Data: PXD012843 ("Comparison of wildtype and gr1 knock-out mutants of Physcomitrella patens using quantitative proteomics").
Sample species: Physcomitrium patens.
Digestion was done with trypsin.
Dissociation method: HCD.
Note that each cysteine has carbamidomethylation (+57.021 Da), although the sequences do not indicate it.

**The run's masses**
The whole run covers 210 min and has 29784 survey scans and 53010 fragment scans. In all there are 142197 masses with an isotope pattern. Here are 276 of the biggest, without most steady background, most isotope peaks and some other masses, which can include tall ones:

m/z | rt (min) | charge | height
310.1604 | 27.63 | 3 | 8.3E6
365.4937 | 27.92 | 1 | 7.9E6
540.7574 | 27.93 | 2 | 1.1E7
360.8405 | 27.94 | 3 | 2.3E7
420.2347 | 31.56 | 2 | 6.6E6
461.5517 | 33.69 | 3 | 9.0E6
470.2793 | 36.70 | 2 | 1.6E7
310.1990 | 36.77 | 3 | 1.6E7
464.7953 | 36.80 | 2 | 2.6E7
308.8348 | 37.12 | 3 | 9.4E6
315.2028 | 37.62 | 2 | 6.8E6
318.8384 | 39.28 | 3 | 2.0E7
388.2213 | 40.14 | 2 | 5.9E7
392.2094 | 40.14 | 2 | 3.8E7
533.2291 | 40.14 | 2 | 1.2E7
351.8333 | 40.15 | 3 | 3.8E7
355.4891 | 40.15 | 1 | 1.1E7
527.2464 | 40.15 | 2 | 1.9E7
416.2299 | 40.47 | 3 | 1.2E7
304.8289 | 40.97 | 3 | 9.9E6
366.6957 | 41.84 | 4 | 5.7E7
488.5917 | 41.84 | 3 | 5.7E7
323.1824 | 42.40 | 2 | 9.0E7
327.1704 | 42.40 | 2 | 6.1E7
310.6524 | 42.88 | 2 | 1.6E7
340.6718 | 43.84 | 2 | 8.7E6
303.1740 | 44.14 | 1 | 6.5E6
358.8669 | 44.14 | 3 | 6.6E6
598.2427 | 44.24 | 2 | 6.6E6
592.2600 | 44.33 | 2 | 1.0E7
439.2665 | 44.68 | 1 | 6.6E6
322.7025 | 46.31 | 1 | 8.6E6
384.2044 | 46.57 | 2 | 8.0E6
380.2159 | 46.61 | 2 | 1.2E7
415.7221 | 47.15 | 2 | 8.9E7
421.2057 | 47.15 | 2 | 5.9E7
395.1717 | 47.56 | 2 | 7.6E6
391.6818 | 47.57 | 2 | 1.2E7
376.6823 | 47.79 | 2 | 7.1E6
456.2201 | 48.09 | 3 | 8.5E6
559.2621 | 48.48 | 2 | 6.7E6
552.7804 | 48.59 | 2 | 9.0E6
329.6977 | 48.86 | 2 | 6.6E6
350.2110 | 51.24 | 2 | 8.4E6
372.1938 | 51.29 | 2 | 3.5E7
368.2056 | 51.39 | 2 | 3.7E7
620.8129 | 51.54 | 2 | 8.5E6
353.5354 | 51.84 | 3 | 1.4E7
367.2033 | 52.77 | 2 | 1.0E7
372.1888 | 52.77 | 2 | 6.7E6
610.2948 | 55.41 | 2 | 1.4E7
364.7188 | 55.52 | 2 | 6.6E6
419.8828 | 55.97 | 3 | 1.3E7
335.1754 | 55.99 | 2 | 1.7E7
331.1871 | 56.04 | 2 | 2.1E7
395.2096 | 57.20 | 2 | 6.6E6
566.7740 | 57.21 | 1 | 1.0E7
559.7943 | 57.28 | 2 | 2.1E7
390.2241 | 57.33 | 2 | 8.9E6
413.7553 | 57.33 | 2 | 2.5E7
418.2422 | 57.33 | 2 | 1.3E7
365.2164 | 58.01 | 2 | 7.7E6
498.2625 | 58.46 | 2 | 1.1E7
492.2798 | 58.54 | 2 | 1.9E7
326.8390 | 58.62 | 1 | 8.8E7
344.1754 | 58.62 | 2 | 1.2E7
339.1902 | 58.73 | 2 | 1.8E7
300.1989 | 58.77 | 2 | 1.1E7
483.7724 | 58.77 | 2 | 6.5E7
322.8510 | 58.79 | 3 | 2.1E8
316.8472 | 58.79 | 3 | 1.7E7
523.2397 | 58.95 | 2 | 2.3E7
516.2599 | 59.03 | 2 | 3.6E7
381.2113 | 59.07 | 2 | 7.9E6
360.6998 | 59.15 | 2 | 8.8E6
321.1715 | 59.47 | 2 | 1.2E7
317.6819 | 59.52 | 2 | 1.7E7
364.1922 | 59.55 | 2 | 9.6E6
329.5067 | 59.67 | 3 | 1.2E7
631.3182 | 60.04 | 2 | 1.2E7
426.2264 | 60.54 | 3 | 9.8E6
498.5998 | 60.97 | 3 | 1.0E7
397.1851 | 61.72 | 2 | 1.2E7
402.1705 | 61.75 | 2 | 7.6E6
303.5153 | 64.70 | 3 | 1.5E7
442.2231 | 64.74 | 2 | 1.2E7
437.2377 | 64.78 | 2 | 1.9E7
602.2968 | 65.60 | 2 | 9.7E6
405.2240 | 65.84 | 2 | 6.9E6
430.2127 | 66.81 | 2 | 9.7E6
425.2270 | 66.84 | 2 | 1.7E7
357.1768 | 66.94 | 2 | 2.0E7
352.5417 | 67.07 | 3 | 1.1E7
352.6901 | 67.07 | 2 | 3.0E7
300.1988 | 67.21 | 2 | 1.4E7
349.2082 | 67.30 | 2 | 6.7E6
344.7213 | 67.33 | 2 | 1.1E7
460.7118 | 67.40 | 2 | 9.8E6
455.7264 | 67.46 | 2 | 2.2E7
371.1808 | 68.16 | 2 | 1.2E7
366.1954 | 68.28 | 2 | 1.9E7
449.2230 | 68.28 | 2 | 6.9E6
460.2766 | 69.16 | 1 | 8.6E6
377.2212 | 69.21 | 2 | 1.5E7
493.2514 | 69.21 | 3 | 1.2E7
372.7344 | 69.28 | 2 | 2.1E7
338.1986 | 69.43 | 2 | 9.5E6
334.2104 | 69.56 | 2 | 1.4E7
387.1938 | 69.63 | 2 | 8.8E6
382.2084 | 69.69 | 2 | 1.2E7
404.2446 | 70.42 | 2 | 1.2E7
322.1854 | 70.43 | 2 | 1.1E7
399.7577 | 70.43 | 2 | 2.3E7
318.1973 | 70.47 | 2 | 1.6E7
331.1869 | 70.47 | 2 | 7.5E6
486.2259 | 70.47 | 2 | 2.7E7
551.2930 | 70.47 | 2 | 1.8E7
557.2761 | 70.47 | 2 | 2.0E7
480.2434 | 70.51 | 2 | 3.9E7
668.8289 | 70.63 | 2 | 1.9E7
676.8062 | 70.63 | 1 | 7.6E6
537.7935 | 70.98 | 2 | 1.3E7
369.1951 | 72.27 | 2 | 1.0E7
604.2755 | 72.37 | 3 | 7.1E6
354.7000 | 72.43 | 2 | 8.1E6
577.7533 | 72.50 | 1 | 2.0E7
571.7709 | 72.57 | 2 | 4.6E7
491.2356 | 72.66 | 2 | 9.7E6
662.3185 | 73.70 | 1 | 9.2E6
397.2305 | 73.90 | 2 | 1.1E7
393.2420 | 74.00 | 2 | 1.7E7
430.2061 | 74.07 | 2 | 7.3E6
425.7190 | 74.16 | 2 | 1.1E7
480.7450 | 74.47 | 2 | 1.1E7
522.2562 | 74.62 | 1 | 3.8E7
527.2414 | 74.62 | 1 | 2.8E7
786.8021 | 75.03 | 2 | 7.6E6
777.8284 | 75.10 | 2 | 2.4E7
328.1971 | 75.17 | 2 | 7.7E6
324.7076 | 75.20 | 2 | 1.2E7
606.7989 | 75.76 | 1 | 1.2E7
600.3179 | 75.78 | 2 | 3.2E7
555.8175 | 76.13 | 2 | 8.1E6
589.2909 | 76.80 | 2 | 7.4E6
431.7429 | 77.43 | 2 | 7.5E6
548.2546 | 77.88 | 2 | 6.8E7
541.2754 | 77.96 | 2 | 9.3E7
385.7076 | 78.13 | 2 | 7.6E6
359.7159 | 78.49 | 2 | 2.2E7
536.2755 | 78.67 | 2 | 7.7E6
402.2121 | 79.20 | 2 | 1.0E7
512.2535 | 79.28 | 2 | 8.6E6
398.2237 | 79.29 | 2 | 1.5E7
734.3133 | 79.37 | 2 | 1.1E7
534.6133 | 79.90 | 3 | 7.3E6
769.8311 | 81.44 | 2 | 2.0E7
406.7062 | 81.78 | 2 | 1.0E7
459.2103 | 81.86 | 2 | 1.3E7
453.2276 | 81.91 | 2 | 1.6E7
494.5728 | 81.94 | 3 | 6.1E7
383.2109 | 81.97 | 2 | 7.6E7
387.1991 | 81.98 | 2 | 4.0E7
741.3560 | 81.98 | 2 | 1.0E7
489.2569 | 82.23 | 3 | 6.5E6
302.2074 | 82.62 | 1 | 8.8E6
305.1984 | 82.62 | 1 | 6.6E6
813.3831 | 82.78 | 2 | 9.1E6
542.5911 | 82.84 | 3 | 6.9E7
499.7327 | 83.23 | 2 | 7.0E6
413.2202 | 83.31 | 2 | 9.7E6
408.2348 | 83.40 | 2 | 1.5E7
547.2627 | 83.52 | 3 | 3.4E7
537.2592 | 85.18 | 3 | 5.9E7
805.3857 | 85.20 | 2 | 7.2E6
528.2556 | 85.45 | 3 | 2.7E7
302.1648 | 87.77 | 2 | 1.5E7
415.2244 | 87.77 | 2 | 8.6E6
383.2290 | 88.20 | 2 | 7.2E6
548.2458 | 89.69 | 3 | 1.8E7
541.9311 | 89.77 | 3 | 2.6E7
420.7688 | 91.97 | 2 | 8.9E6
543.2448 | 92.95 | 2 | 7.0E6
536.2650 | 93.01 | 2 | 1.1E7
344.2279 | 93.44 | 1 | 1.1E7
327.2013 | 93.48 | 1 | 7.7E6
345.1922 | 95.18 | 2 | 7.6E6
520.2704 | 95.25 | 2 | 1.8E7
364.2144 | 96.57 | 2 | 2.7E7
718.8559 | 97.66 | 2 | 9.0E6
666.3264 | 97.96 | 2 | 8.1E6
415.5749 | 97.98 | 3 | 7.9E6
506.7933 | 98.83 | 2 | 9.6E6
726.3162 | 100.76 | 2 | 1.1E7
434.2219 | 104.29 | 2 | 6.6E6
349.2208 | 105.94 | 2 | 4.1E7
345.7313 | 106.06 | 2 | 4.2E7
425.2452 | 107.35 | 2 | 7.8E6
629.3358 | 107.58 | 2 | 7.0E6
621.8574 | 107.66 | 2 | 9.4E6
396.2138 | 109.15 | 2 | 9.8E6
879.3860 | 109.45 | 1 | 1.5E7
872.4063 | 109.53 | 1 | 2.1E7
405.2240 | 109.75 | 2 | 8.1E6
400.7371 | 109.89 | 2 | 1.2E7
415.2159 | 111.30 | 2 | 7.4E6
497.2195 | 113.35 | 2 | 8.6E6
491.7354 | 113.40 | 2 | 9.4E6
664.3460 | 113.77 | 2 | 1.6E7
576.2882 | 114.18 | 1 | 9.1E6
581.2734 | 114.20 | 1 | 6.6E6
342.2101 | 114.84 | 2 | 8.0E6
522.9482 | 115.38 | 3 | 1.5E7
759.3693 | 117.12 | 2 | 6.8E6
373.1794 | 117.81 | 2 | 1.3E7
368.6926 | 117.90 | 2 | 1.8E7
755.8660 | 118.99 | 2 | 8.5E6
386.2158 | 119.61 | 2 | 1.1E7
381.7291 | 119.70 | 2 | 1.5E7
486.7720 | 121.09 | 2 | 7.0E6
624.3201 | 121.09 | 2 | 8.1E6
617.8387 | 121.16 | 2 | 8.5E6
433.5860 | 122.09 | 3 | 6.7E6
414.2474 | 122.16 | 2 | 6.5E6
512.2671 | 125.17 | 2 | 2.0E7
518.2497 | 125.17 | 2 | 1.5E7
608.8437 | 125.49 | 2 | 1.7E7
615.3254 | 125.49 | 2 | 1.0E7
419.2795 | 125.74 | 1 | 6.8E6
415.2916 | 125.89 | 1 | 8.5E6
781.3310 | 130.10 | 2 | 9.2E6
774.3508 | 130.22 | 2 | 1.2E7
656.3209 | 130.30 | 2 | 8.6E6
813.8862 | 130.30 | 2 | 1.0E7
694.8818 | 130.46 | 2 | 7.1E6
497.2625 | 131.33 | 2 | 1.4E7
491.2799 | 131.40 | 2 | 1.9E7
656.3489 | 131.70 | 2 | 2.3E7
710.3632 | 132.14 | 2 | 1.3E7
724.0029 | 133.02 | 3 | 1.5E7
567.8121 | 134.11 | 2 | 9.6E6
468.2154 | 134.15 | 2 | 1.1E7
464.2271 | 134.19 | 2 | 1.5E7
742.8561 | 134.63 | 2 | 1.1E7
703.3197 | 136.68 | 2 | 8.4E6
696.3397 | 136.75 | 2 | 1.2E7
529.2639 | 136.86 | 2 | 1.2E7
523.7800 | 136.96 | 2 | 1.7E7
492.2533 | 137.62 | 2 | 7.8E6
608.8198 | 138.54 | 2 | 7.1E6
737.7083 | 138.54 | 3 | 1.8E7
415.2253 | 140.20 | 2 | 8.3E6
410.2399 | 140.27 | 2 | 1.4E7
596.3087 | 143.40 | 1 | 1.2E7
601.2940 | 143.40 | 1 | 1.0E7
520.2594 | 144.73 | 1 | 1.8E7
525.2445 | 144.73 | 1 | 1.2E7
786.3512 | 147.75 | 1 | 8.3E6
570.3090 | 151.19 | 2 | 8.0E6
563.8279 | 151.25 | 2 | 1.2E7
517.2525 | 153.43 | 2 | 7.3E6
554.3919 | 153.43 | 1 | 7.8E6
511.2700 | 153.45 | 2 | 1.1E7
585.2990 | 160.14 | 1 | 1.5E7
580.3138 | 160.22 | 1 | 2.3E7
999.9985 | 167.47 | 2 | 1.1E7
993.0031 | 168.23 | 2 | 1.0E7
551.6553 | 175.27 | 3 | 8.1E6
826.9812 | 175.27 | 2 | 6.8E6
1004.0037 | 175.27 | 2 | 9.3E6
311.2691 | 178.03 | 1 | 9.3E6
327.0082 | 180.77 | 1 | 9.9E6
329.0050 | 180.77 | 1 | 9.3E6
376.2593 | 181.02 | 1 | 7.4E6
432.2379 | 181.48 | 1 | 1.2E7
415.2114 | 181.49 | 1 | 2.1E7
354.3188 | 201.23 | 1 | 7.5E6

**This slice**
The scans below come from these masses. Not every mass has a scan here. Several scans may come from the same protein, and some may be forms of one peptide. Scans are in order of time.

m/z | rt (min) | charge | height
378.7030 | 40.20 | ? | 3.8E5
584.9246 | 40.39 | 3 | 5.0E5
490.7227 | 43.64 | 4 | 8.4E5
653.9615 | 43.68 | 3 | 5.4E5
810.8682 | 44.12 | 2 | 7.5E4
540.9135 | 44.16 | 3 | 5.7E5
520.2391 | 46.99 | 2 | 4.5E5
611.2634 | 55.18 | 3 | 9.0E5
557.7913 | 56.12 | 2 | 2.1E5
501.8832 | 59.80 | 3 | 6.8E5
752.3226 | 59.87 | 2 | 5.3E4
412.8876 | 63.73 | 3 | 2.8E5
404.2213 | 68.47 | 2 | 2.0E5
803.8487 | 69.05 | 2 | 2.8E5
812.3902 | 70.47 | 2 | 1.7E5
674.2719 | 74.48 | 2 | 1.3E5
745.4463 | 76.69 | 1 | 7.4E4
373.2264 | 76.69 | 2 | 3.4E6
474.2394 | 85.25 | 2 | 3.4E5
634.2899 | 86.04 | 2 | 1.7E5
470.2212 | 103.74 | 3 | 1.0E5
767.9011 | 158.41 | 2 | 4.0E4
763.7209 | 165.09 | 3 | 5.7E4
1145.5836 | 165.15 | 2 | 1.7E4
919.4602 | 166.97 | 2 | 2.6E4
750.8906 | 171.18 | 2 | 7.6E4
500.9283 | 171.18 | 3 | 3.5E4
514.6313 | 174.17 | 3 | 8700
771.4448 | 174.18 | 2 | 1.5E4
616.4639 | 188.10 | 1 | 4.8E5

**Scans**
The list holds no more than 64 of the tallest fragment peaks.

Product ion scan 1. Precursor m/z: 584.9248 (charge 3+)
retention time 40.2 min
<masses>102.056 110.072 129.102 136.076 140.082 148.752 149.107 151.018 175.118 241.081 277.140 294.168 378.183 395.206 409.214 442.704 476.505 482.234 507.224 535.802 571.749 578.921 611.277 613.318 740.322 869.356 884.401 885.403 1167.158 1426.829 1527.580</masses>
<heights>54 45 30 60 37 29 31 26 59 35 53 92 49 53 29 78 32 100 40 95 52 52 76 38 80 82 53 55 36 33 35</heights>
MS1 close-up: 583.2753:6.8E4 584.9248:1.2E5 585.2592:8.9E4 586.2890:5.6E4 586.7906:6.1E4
Peptide call: HRPSYGGEEEESGYR 0.99
Assigned peaks: immonium E = 102.056, immonium H = 110.072, immonium Y = 136.076, y1 = 175.118, b2-NH3 = 277.140, b2 = 294.168, b7^2 = 378.183, y3 = 395.206, b8^2 = 442.704, y4 = 482.234, b9^2 = 507.224, b10^2 = 571.749, p-H2O^3 = 578.921, y5 = 611.277, y6 = 740.322, y7 = 869.356, b8 = 884.401, b8 M+1 = 885.403

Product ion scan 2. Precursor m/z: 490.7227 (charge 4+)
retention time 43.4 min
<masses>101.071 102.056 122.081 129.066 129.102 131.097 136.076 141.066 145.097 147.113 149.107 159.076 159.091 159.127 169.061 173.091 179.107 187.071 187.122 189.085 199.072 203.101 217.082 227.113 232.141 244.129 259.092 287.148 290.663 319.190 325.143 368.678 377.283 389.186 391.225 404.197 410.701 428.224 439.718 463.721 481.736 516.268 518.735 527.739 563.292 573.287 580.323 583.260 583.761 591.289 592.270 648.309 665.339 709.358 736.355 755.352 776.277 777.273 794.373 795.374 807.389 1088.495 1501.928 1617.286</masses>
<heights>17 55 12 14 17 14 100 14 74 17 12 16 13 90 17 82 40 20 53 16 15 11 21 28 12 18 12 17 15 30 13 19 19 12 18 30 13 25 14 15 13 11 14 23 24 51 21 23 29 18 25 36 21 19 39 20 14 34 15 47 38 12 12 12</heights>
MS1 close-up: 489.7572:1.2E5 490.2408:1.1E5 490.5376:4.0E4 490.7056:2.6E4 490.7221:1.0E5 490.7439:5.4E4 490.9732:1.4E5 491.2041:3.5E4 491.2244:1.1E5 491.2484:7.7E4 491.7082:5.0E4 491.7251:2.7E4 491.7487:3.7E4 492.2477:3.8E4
Peptide call: SRPSYGEEESEEGGYRK 0.99
Assigned peaks: immonium E = 102.056, y1-H2O = 129.102, immonium Y = 136.076, y1 = 147.113, b2-NH3 = 227.113, y5^2 = 290.663, b7^2 = 389.186, y7-H2O^2 = 410.701, b4 = 428.224, y9-H2O^2 = 518.735, y9^2 = 527.739, y5-NH3 = 563.292, b5-H2O = 573.287, y5 = 580.323, y10-H2O^2 = 583.260, y10-NH3^2 = 583.761, b5 = 591.289, y10^2 = 592.270, b6 = 648.309, y6 = 709.358

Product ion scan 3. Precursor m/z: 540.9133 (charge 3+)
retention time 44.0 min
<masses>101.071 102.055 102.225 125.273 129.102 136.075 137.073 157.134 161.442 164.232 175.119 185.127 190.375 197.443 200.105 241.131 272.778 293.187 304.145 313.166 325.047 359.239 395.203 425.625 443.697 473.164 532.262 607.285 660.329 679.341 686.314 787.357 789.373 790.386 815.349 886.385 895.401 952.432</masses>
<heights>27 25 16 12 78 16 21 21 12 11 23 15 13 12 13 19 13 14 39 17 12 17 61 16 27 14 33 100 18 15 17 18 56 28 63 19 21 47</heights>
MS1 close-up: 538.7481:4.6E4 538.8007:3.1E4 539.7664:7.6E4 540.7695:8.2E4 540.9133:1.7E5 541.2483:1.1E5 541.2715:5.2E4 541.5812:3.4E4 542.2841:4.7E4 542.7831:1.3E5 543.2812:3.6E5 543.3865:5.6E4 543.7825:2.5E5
Peptide call: TRPSEDEAQPDYGR 0.90
Assigned peaks: immonium Q = 101.071, immonium E = 102.055, immonium Y = 136.075, y1 = 175.119, b2-NH3 = 241.131, y5^2 = 304.145, y3 = 395.203, b8^2 = 443.697, y5 = 607.285, b6 = 686.314, a7 = 787.357, b7 = 815.349, b8 = 886.385

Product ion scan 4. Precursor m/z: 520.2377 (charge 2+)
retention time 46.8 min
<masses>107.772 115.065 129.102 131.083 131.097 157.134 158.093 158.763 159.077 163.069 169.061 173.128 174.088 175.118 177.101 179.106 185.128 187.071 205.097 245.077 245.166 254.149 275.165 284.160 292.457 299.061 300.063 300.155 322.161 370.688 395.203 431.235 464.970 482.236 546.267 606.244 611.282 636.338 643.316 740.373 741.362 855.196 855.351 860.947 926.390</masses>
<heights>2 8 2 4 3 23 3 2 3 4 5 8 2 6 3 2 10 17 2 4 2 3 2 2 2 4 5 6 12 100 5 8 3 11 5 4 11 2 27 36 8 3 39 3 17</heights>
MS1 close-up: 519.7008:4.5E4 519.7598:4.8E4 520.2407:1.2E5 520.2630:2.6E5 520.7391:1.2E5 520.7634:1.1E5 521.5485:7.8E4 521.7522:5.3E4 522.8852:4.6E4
Peptide call: LADEESGYR 0.99
Assigned peaks: a2 = 157.134, y1-NH3 = 158.093, y1 = 175.118, b2 = 185.128, b3 = 300.155, y3 = 395.203, y4 = 482.236, y5 = 611.282, y7 = 855.351, y8 = 926.390
Probable second peptide in the scan: EGIPPDQQR [z=2] - b2 = 187.071, y3 = 431.235, y4 = 546.267, y5 = 643.316, y6 = 740.373

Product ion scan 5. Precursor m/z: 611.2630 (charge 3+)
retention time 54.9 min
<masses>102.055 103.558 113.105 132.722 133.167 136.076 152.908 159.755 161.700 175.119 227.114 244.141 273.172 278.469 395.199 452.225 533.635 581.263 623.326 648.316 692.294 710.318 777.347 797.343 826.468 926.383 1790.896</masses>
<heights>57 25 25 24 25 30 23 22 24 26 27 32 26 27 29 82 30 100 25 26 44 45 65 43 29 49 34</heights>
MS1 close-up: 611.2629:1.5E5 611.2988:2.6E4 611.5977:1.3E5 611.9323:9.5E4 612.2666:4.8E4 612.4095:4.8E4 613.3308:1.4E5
Against scan 2, this peptide measures about 128.09 Da lighter. Recurring here: scan 2's b6. Moved by the same mass: scan 2's y5 to 452.225 (y4 here), y6 to 581.263 (y5 here).
Peptide call: SRPSYGEEESEEGGYR 0.99
Assigned peaks: immonium E = 102.055, immonium Y = 136.076, y1 = 175.119, b2-NH3 = 227.114, b2 = 244.141, y3 = 395.199, y4 = 452.225, y5 = 581.263, b6 = 648.316, y6-H2O = 692.294, y6 = 710.318, b7 = 777.347, y7 = 797.343, y8 = 926.383

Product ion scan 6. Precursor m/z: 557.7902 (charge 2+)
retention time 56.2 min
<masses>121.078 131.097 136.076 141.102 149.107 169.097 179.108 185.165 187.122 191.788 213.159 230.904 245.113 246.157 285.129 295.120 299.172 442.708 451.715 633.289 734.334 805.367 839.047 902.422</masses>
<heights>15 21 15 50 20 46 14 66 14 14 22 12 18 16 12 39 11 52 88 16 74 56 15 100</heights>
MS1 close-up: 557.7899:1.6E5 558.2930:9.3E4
Peptide call: VLPATEEEAR 0.99
Assigned peaks: internal-PA-CO = 141.102, internal-PA = 169.097, a2 = 185.165, b2 = 213.159, y2 = 246.157, y8-H2O^2 = 442.708, y8^2 = 451.715, y5 = 633.289, y6 = 734.334, y7 = 805.367, y8 = 902.422

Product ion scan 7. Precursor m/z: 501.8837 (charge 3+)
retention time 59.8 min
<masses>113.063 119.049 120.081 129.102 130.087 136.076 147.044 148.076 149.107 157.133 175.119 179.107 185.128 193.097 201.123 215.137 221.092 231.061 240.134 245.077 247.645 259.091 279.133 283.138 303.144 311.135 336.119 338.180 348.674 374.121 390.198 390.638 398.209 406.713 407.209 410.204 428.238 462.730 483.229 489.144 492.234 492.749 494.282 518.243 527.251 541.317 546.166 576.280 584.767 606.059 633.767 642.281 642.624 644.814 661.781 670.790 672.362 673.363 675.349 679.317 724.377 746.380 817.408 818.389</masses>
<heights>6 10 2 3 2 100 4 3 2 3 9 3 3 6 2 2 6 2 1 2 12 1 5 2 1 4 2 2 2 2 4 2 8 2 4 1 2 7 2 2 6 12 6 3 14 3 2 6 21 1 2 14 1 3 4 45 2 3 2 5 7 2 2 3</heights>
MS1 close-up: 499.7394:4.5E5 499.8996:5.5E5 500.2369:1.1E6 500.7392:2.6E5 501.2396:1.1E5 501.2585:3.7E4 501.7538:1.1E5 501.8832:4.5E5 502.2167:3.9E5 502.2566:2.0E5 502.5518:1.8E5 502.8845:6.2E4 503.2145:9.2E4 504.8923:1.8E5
Peptide call: YGDDEEVSDYRR 0.99
Assigned peaks: immonium Y = 136.076, y1 = 175.119, a2 = 193.097, b2 = 221.092, internal-DD = 231.061, internal-DE = 245.077, y3^2 = 247.645, internal-EE = 259.091, b3 = 336.119, y5^2 = 348.674, internal-DEE = 374.121, y6^2 = 398.209, y7^2 = 462.730, internal-DDEE = 489.144, y3 = 494.282, y8-H2O^2 = 518.243, y8^2 = 527.251, y9^2 = 584.767, y10-NH3^2 = 633.767, y10^2 = 642.281, y11-H2O^2 = 661.781, y11^2 = 670.790, y5-NH3 = 679.317

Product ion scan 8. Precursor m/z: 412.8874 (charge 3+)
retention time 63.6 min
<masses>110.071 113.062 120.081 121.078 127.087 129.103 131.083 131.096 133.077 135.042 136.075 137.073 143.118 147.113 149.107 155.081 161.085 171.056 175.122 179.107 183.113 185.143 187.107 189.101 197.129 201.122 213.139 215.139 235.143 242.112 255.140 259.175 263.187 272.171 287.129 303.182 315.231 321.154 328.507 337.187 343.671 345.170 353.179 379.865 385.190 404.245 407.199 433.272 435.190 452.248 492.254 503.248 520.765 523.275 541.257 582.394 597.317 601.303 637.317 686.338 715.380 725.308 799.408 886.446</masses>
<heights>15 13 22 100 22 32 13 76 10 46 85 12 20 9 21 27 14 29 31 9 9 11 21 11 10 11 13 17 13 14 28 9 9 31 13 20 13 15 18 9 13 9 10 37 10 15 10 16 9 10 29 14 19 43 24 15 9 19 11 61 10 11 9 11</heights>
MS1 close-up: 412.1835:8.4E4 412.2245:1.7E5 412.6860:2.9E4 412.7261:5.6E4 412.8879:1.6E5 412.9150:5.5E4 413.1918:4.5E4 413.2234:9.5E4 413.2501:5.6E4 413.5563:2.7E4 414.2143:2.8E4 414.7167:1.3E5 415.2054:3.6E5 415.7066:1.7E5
Peptide call: VPGPSIYGGHPR 0.99
Assigned peaks: immonium H = 110.071, immonium Y = 136.075, y1 = 175.122, b2 = 197.129, internal-GPS = 242.112, y2-NH3 = 255.140, y2 = 272.171, y9^3 = 328.507, y6^2 = 343.671, y11^3 = 379.865, internal-PGPSI = 452.248, y9^2 = 492.254, y10^2 = 520.765, y5 = 523.275, y6 = 686.338, y7 = 799.408, y8 = 886.446

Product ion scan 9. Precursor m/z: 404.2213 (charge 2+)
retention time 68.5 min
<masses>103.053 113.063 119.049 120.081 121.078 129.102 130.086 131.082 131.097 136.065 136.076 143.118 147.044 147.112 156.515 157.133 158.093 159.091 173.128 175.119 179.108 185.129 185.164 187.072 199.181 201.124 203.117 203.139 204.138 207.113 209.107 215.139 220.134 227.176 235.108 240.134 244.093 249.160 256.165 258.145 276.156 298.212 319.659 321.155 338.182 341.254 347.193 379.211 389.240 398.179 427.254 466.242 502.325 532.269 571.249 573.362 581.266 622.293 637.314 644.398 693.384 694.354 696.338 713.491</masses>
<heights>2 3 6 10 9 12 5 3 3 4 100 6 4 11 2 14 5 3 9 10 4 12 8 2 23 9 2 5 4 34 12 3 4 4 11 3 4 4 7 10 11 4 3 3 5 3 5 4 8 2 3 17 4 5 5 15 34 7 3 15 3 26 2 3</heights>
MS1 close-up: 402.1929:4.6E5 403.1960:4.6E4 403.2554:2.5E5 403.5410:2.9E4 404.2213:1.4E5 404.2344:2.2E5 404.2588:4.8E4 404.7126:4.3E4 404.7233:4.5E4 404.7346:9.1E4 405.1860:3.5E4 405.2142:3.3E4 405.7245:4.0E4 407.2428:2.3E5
Peptide call: LLDAGYR 0.80
Assigned peaks: immonium Y = 136.076, y1-NH3 = 158.093, y1 = 175.119, a2 = 199.181, b2 = 227.176, internal-DAG = 244.093, y2-NH3 = 321.155, y2 = 338.182, y4 = 466.242, y5 = 581.266, y6 = 694.354

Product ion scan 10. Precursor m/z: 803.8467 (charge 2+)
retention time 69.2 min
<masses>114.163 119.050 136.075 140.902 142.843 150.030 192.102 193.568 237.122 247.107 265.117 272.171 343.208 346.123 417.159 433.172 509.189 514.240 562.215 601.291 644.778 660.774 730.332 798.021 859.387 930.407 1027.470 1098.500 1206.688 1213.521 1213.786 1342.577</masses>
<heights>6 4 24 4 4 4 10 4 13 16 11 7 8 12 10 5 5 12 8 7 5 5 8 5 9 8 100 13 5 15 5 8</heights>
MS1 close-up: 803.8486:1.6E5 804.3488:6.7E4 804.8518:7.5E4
Peptide call: YTEDAPAEEEEAPR 0.99
Assigned peaks: immonium Y = 136.075, a2 = 237.122, b2-H2O = 247.107, b2 = 265.117, y2 = 272.171, y3 = 343.208, internal-TED = 346.123, internal-TEDA = 417.159, b4 = 509.189, y9^2 = 514.240, b5-H2O = 562.215, y5 = 601.291, y6 = 730.332, y7 = 859.387, y8 = 930.407, y9 = 1027.470, y10 = 1098.500, y11 = 1213.521, y12 = 1342.577

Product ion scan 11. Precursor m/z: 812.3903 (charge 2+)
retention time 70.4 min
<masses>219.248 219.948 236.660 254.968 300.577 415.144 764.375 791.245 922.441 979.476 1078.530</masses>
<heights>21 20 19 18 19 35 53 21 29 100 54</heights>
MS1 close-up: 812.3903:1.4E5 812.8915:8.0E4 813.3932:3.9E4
Peptide call: ESDTLVGGTPTSSTGSK 0.90
Assigned peaks: b4-H2O = 415.144, y8 = 764.375, y10 = 922.441, y11 = 979.476, y12 = 1078.530

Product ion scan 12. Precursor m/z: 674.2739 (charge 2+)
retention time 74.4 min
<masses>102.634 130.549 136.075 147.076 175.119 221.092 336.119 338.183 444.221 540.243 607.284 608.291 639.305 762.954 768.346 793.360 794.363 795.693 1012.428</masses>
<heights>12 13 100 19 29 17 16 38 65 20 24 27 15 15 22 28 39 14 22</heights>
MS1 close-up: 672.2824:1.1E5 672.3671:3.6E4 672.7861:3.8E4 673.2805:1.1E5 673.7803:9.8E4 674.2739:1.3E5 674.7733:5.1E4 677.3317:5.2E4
Relative to scan 7, this peptide measures about 156.10 Da lighter. The peaks in common include that scan's b2, b3 and y1. Moved by the same mass: scan 7's y3 to 338.183 (y2 here).
Peptide call: YGDDEEVSDYR 0.99
Assigned peaks: immonium Y = 136.075, y1 = 175.119, b2 = 221.092, b3 = 336.119, y2 = 338.183, y4 = 540.243, y5 = 639.305, y6 = 768.346, y8 = 1012.428

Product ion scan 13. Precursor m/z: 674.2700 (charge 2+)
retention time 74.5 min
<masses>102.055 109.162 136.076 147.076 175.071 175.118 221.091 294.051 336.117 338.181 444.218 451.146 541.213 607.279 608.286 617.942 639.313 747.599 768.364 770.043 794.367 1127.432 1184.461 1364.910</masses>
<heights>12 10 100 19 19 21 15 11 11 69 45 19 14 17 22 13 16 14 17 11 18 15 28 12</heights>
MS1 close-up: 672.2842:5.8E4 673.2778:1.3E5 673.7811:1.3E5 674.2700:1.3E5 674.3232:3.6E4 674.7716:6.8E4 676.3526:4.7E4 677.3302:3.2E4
Same precursor as scan 12 and at about the same time. The peaks in common include that scan's b2, b3, y1, y2, y5 and y6.
Peptide call: YGDDEEVSDYR 0.99
Assigned peaks: immonium E = 102.055, immonium Y = 136.076, y1 = 175.118, b2 = 221.091, b3 = 336.117, y2 = 338.181, b4 = 451.146, y5 = 639.313, y6 = 768.364, y9 = 1127.432, y10 = 1184.461

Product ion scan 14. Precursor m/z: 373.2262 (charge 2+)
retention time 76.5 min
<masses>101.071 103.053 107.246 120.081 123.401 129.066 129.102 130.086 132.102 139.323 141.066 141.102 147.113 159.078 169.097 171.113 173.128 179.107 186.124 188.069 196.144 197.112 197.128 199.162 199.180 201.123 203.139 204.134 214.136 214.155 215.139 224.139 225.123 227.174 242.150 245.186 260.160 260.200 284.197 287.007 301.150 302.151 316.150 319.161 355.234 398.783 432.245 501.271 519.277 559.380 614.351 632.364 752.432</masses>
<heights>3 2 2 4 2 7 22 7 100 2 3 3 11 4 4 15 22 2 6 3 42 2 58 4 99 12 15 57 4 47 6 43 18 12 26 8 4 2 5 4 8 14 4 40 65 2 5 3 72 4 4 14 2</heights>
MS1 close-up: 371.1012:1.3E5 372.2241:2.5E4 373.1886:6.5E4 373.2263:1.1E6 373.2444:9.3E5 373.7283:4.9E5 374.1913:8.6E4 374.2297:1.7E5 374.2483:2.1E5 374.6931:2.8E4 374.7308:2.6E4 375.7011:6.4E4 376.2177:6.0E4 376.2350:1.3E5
Peptide call: LISIDGK 0.99
Assigned peaks: y1-H2O = 129.102, y1-NH3 = 130.086, y1 = 147.113, y2-H2O = 186.124, a2 = 199.180, y2 = 204.134, b2 = 227.174, y3-H2O = 301.150, internal-SID = 316.150, y3 = 319.161, y4 = 432.245, y5-H2O = 501.271, y5 = 519.277, y6-H2O = 614.351, y6 = 632.364

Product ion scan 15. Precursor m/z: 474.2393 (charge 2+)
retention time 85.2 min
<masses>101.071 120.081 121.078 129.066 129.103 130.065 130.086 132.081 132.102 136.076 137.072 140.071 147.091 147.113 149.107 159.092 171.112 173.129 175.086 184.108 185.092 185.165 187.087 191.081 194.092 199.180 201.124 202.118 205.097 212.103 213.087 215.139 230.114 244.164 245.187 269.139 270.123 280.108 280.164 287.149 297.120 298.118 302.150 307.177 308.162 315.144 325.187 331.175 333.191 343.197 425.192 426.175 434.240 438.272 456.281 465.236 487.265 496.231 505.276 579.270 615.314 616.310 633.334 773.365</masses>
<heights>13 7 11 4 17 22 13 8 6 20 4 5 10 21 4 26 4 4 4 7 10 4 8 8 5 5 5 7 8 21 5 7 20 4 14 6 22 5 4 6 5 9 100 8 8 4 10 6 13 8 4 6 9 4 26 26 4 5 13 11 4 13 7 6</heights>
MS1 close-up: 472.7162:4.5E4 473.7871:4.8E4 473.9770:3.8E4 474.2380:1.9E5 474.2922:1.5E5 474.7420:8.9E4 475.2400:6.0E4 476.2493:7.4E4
Peptide call: QWQATWK 0.95
Assigned peaks: a1 = 101.071, y1-H2O = 129.103, y1-NH3 = 130.086, y1 = 147.113, immonium W = 159.092, a2 = 287.149, b2-NH3 = 298.118, y5-H2O^2 = 308.162, b2 = 315.144, y2 = 333.191, b3-H2O = 425.192, b3-NH3 = 426.175, y3 = 434.240, p-H2O^2 = 465.236, y4-H2O = 487.265, b4-H2O = 496.231, y4 = 505.276, y5-NH3 = 616.310, y5 = 633.334

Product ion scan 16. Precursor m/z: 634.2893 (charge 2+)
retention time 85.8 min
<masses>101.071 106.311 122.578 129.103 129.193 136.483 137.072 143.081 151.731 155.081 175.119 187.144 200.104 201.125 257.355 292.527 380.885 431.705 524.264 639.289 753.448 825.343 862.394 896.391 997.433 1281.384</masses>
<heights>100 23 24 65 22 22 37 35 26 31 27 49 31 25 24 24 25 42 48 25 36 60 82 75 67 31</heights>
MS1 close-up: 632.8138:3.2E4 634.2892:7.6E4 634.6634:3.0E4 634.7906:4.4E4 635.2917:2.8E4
Peptide call: AAQTAADDWYR 0.99
Assigned peaks: immonium Q = 101.071, b2 = 143.081, y1 = 175.119, y3 = 524.264, y4 = 639.289, y6 = 825.343, y7 = 896.391, y8 = 997.433

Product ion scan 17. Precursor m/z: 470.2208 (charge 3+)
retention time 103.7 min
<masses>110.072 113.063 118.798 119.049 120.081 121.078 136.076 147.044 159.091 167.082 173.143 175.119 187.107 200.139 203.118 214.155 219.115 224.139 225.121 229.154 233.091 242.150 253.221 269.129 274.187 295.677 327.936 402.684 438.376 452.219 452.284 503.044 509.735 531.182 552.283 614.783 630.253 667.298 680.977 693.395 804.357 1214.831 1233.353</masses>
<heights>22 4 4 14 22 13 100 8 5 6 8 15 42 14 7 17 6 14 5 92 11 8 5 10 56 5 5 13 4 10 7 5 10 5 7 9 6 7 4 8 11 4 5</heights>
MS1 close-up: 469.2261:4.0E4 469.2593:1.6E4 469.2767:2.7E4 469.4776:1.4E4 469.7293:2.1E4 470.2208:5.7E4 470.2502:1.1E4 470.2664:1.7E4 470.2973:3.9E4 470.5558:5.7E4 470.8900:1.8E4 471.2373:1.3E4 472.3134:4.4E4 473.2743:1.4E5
Peptide call: YNIDVHDYDVR 0.99
Assigned peaks: immonium H = 110.072, immonium Y = 136.076, y1 = 175.119, y2 = 274.187, y6^2 = 402.684, y7^2 = 452.219, y8^2 = 509.735, internal-HDYD = 531.182, y4 = 552.283, y10-NH3^2 = 614.783, y5 = 667.298, y6 = 804.357

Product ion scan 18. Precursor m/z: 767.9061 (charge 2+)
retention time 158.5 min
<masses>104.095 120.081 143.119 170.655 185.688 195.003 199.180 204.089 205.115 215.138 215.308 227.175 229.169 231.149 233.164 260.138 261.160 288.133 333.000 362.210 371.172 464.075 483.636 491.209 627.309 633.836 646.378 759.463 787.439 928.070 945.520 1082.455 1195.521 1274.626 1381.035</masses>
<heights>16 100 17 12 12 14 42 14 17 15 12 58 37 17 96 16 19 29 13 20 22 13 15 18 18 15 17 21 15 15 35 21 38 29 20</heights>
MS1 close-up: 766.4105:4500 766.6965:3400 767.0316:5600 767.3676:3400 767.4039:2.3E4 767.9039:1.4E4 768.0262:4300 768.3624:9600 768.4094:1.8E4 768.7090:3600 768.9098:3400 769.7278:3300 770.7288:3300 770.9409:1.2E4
Peptide call: FIDDVGELGLIESK 0.85
Assigned peaks: immonium F = 120.081, a2 = 233.164, b2 = 261.160, b4 = 491.209, y6 = 646.378, y7 = 759.463, y9 = 945.520, y12 = 1274.626

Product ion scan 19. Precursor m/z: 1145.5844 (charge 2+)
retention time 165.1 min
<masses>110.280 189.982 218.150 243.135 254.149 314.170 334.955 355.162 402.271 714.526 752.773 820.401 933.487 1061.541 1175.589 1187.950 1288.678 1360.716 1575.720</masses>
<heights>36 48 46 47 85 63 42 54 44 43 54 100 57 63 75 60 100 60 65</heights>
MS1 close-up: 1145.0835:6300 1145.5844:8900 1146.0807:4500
Peptide call: VTALEAESEALNQLSTDDLAAK with an M+1 precursor 0.90
Assigned peaks: y2 = 218.150, internal-LE = 243.135, b3-H2O = 254.149, internal-ALE = 314.170, y4 = 402.271, y8 = 820.401, y9 = 933.487, y10 = 1061.541, y11 = 1175.589, y12 = 1288.678

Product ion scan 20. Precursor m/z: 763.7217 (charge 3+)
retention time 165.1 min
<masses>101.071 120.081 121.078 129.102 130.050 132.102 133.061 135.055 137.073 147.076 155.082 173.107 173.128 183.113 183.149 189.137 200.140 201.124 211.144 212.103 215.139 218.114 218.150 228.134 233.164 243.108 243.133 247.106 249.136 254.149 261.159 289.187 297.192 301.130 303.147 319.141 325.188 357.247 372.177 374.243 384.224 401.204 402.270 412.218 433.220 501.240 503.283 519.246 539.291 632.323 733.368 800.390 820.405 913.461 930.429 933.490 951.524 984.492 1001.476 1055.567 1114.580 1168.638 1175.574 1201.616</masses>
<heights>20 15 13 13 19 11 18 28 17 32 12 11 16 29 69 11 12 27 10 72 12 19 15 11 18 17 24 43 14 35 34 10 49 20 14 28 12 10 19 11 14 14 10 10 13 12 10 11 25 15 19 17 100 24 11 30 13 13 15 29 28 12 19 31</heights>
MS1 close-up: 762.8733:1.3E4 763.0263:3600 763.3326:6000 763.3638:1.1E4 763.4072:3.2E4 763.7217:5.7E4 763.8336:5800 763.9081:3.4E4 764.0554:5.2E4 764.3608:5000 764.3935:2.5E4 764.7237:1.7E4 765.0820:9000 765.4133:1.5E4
Peptide call: VTALEAESEALNQLSTDDLAAK 0.99
Assigned peaks: immonium Q = 101.071, y1-H2O = 129.102, a2 = 173.128, b2-H2O = 183.113, y2-H2O = 200.140, b2 = 201.124, y2 = 218.150, b3-H2O = 254.149, y3 = 289.187, internal-SEAL = 401.204, y4 = 402.270, y6 = 632.323, y7 = 733.368, y8 = 820.405, b9 = 930.429, y9 = 933.490, b10 = 1001.476, y11 = 1175.574

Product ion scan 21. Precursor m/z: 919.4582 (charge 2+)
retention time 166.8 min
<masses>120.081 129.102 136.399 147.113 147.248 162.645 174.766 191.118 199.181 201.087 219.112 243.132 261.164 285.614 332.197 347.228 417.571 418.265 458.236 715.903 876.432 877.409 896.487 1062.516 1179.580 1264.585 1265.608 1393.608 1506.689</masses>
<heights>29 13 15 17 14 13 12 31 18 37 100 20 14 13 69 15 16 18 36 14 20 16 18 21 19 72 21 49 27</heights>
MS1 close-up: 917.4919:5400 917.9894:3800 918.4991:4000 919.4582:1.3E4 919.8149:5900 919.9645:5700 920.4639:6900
Peptide call: FALLESDSVDDDLASLK 0.99
Assigned peaks: immonium F = 120.081, y1-H2O = 129.102, y1 = 147.113, a2 = 191.118, b2 = 219.112, internal-LE = 243.132, b3 = 332.197, y3 = 347.228, y4 = 418.265, y8 = 876.432, y10 = 1062.516, y12 = 1264.585, y13 = 1393.608, y14 = 1506.689

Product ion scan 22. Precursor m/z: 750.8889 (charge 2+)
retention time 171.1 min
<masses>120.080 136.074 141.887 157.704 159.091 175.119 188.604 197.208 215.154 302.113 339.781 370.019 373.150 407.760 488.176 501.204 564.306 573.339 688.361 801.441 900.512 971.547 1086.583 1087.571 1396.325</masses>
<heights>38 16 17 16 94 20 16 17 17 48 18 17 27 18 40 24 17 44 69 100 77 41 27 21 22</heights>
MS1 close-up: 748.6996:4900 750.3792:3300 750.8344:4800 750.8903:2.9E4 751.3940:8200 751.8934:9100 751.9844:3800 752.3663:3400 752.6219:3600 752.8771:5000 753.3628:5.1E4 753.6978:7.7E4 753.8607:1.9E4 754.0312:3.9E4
Peptide call: IDWDAVIDAEVVR 0.99
Assigned peaks: immonium W = 159.091, y1 = 175.119, internal-DW = 302.113, internal-WDA = 373.150, internal-DWDA = 488.176, y5 = 573.339, y6 = 688.361, y7 = 801.441, y8 = 900.512, y9 = 971.547, y10 = 1086.583

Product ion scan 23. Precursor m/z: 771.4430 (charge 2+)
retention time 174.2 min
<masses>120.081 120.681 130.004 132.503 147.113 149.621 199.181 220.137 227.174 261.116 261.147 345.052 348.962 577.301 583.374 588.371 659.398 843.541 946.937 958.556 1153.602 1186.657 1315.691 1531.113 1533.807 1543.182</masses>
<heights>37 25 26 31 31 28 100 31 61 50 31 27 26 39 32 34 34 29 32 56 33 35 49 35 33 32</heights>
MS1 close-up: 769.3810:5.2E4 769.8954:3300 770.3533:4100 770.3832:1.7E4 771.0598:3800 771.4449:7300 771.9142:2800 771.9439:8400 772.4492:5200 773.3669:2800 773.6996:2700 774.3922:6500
Peptide call: LLEDLDALAGTIAVK 0.99
Assigned peaks: y1 = 147.113, a2 = 199.181, b2 = 227.174, y6 = 588.371, y7 = 659.398, y9 = 843.541, y10 = 958.556, y12 = 1186.657, y13 = 1315.691

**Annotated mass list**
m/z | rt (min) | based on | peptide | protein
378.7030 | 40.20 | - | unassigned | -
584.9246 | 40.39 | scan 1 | HRPSYGGEEEESGYR | Uncharacterized protein (A0A2K1JBL5)
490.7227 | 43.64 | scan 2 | SRPSYGEEESEEGGYRK | Uncharacterized protein (A0A2K1JBL5)
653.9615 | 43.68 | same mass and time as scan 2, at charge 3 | SRPSYGEEESEEGGYRK | Uncharacterized protein (A0A2K1JBL5)
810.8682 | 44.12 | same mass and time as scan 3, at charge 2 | TRPSEDEAQPDYGR | Uncharacterized protein (A0A2K1JBL5)
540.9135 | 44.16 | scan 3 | TRPSEDEAQPDYGR | Uncharacterized protein (A0A2K1JBL5)
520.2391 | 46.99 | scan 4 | LADEESGYR | Uncharacterized protein (A0A2K1JBL5)
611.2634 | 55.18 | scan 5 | SRPSYGEEESEEGGYR | Uncharacterized protein (A0A2K1JBL5)
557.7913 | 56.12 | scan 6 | VLPATEEEAR | HotDog ACOT-type domain-containing protein (A0A2K1KLC9)
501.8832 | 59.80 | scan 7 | YGDDEEVSDYRR | Uncharacterized protein (A0A2K1JBL5)
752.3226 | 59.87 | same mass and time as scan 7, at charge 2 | YGDDEEVSDYRR | Uncharacterized protein (A0A2K1JBL5)
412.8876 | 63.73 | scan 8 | VPGPSIYGGHPR | Uncharacterized protein (A0A2K1JBL5)
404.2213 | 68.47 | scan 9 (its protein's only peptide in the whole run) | LLDAGYR (uncertain) | Poly A polymerase head domain-containing protein (A0A2K1JHF6), if the peptide is right (rests on one peptide)
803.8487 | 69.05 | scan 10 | YTEDAPAEEEEAPR | Uncharacterized protein (A0A2K1JBL5)
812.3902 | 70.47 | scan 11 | ESDTLVGGTPTSSTGSK | LHC-related protein (A9SHE3)
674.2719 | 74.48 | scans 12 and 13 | YGDDEEVSDYR | Uncharacterized protein (A0A2K1JBL5)
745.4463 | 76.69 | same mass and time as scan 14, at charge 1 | LISIDGK | 40S ribosomal protein S4 (A0A2K1KCW3)
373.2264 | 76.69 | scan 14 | LISIDGK | 40S ribosomal protein S4 (A0A2K1KCW3)
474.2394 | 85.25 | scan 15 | QWQATWK | LHC-related protein (A9SHE3)
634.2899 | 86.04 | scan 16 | AAQTAADDWYR | Membrane-associated 30 kDa protein, chloroplastic (A0A2K1L3A5)
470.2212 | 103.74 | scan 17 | YNIDVHDYDVR | Translation initiation factor IF-3 (A0A2K1JGJ2)
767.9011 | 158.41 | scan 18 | FIDDVGELGLIESK | Translation initiation factor IF-3 (A0A2K1JGJ2)
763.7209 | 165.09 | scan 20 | VTALEAESEALNQLSTDDLAAK | Membrane-associated 30 kDa protein, chloroplastic (A0A2K1L3A5)
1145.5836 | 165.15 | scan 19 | VTALEAESEALNQLSTDDLAAK with an M+1 precursor | Membrane-associated 30 kDa protein, chloroplastic (A0A2K1L3A5)
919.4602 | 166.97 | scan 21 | FALLESDSVDDDLASLK | Membrane-associated 30 kDa protein, chloroplastic (A0A2K1L3A5)
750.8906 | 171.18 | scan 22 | IDWDAVIDAEVVR | LHC-related protein (A9SHE3)
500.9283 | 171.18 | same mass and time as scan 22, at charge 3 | IDWDAVIDAEVVR | LHC-related protein (A9SHE3)
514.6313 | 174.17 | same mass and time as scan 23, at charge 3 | LLEDLDALAGTIAVK | HotDog ACOT-type domain-containing protein (A0A2K1KLC9)
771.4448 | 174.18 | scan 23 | LLEDLDALAGTIAVK | HotDog ACOT-type domain-containing protein (A0A2K1KLC9)
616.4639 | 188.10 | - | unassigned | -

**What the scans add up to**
- Scans 1, 2, 3, 4, 5, 7, 8, 10, 12 and 13: 9 peptides of Uncharacterized protein (LOC112292478, A0A2K1JBL5). These scans cover residues 34-42, 67-78, 90-118, 153-169, 225-236 and 321-334 of its 338 residues.
- Scans 6 and 23: 2 peptides of HotDog ACOT-type domain-containing protein (LOC112282556, A0A2K1KLC9). These scans cover residues 105-119 and 408-417 of its 435 residues.
- Scans 11, 15 and 22: 3 peptides of LHC-related protein (LOC112291867, A9SHE3). These scans cover residues 113-129, 244-256 and 365-371 of its 385 residues.
- Scans 16, 19, 20 and 21: 3 peptides of Membrane-associated 30 kDa protein, chloroplastic (LOC112278312, A0A2K1L3A5). These scans cover residues 162-172 and 274-312 of its 362 residues.
- Scans 17 and 18: 2 peptides of Translation initiation factor IF-3 (LOC112291549, A0A2K1JGJ2). These scans cover residues 193-203 and 241-254 of its 324 residues.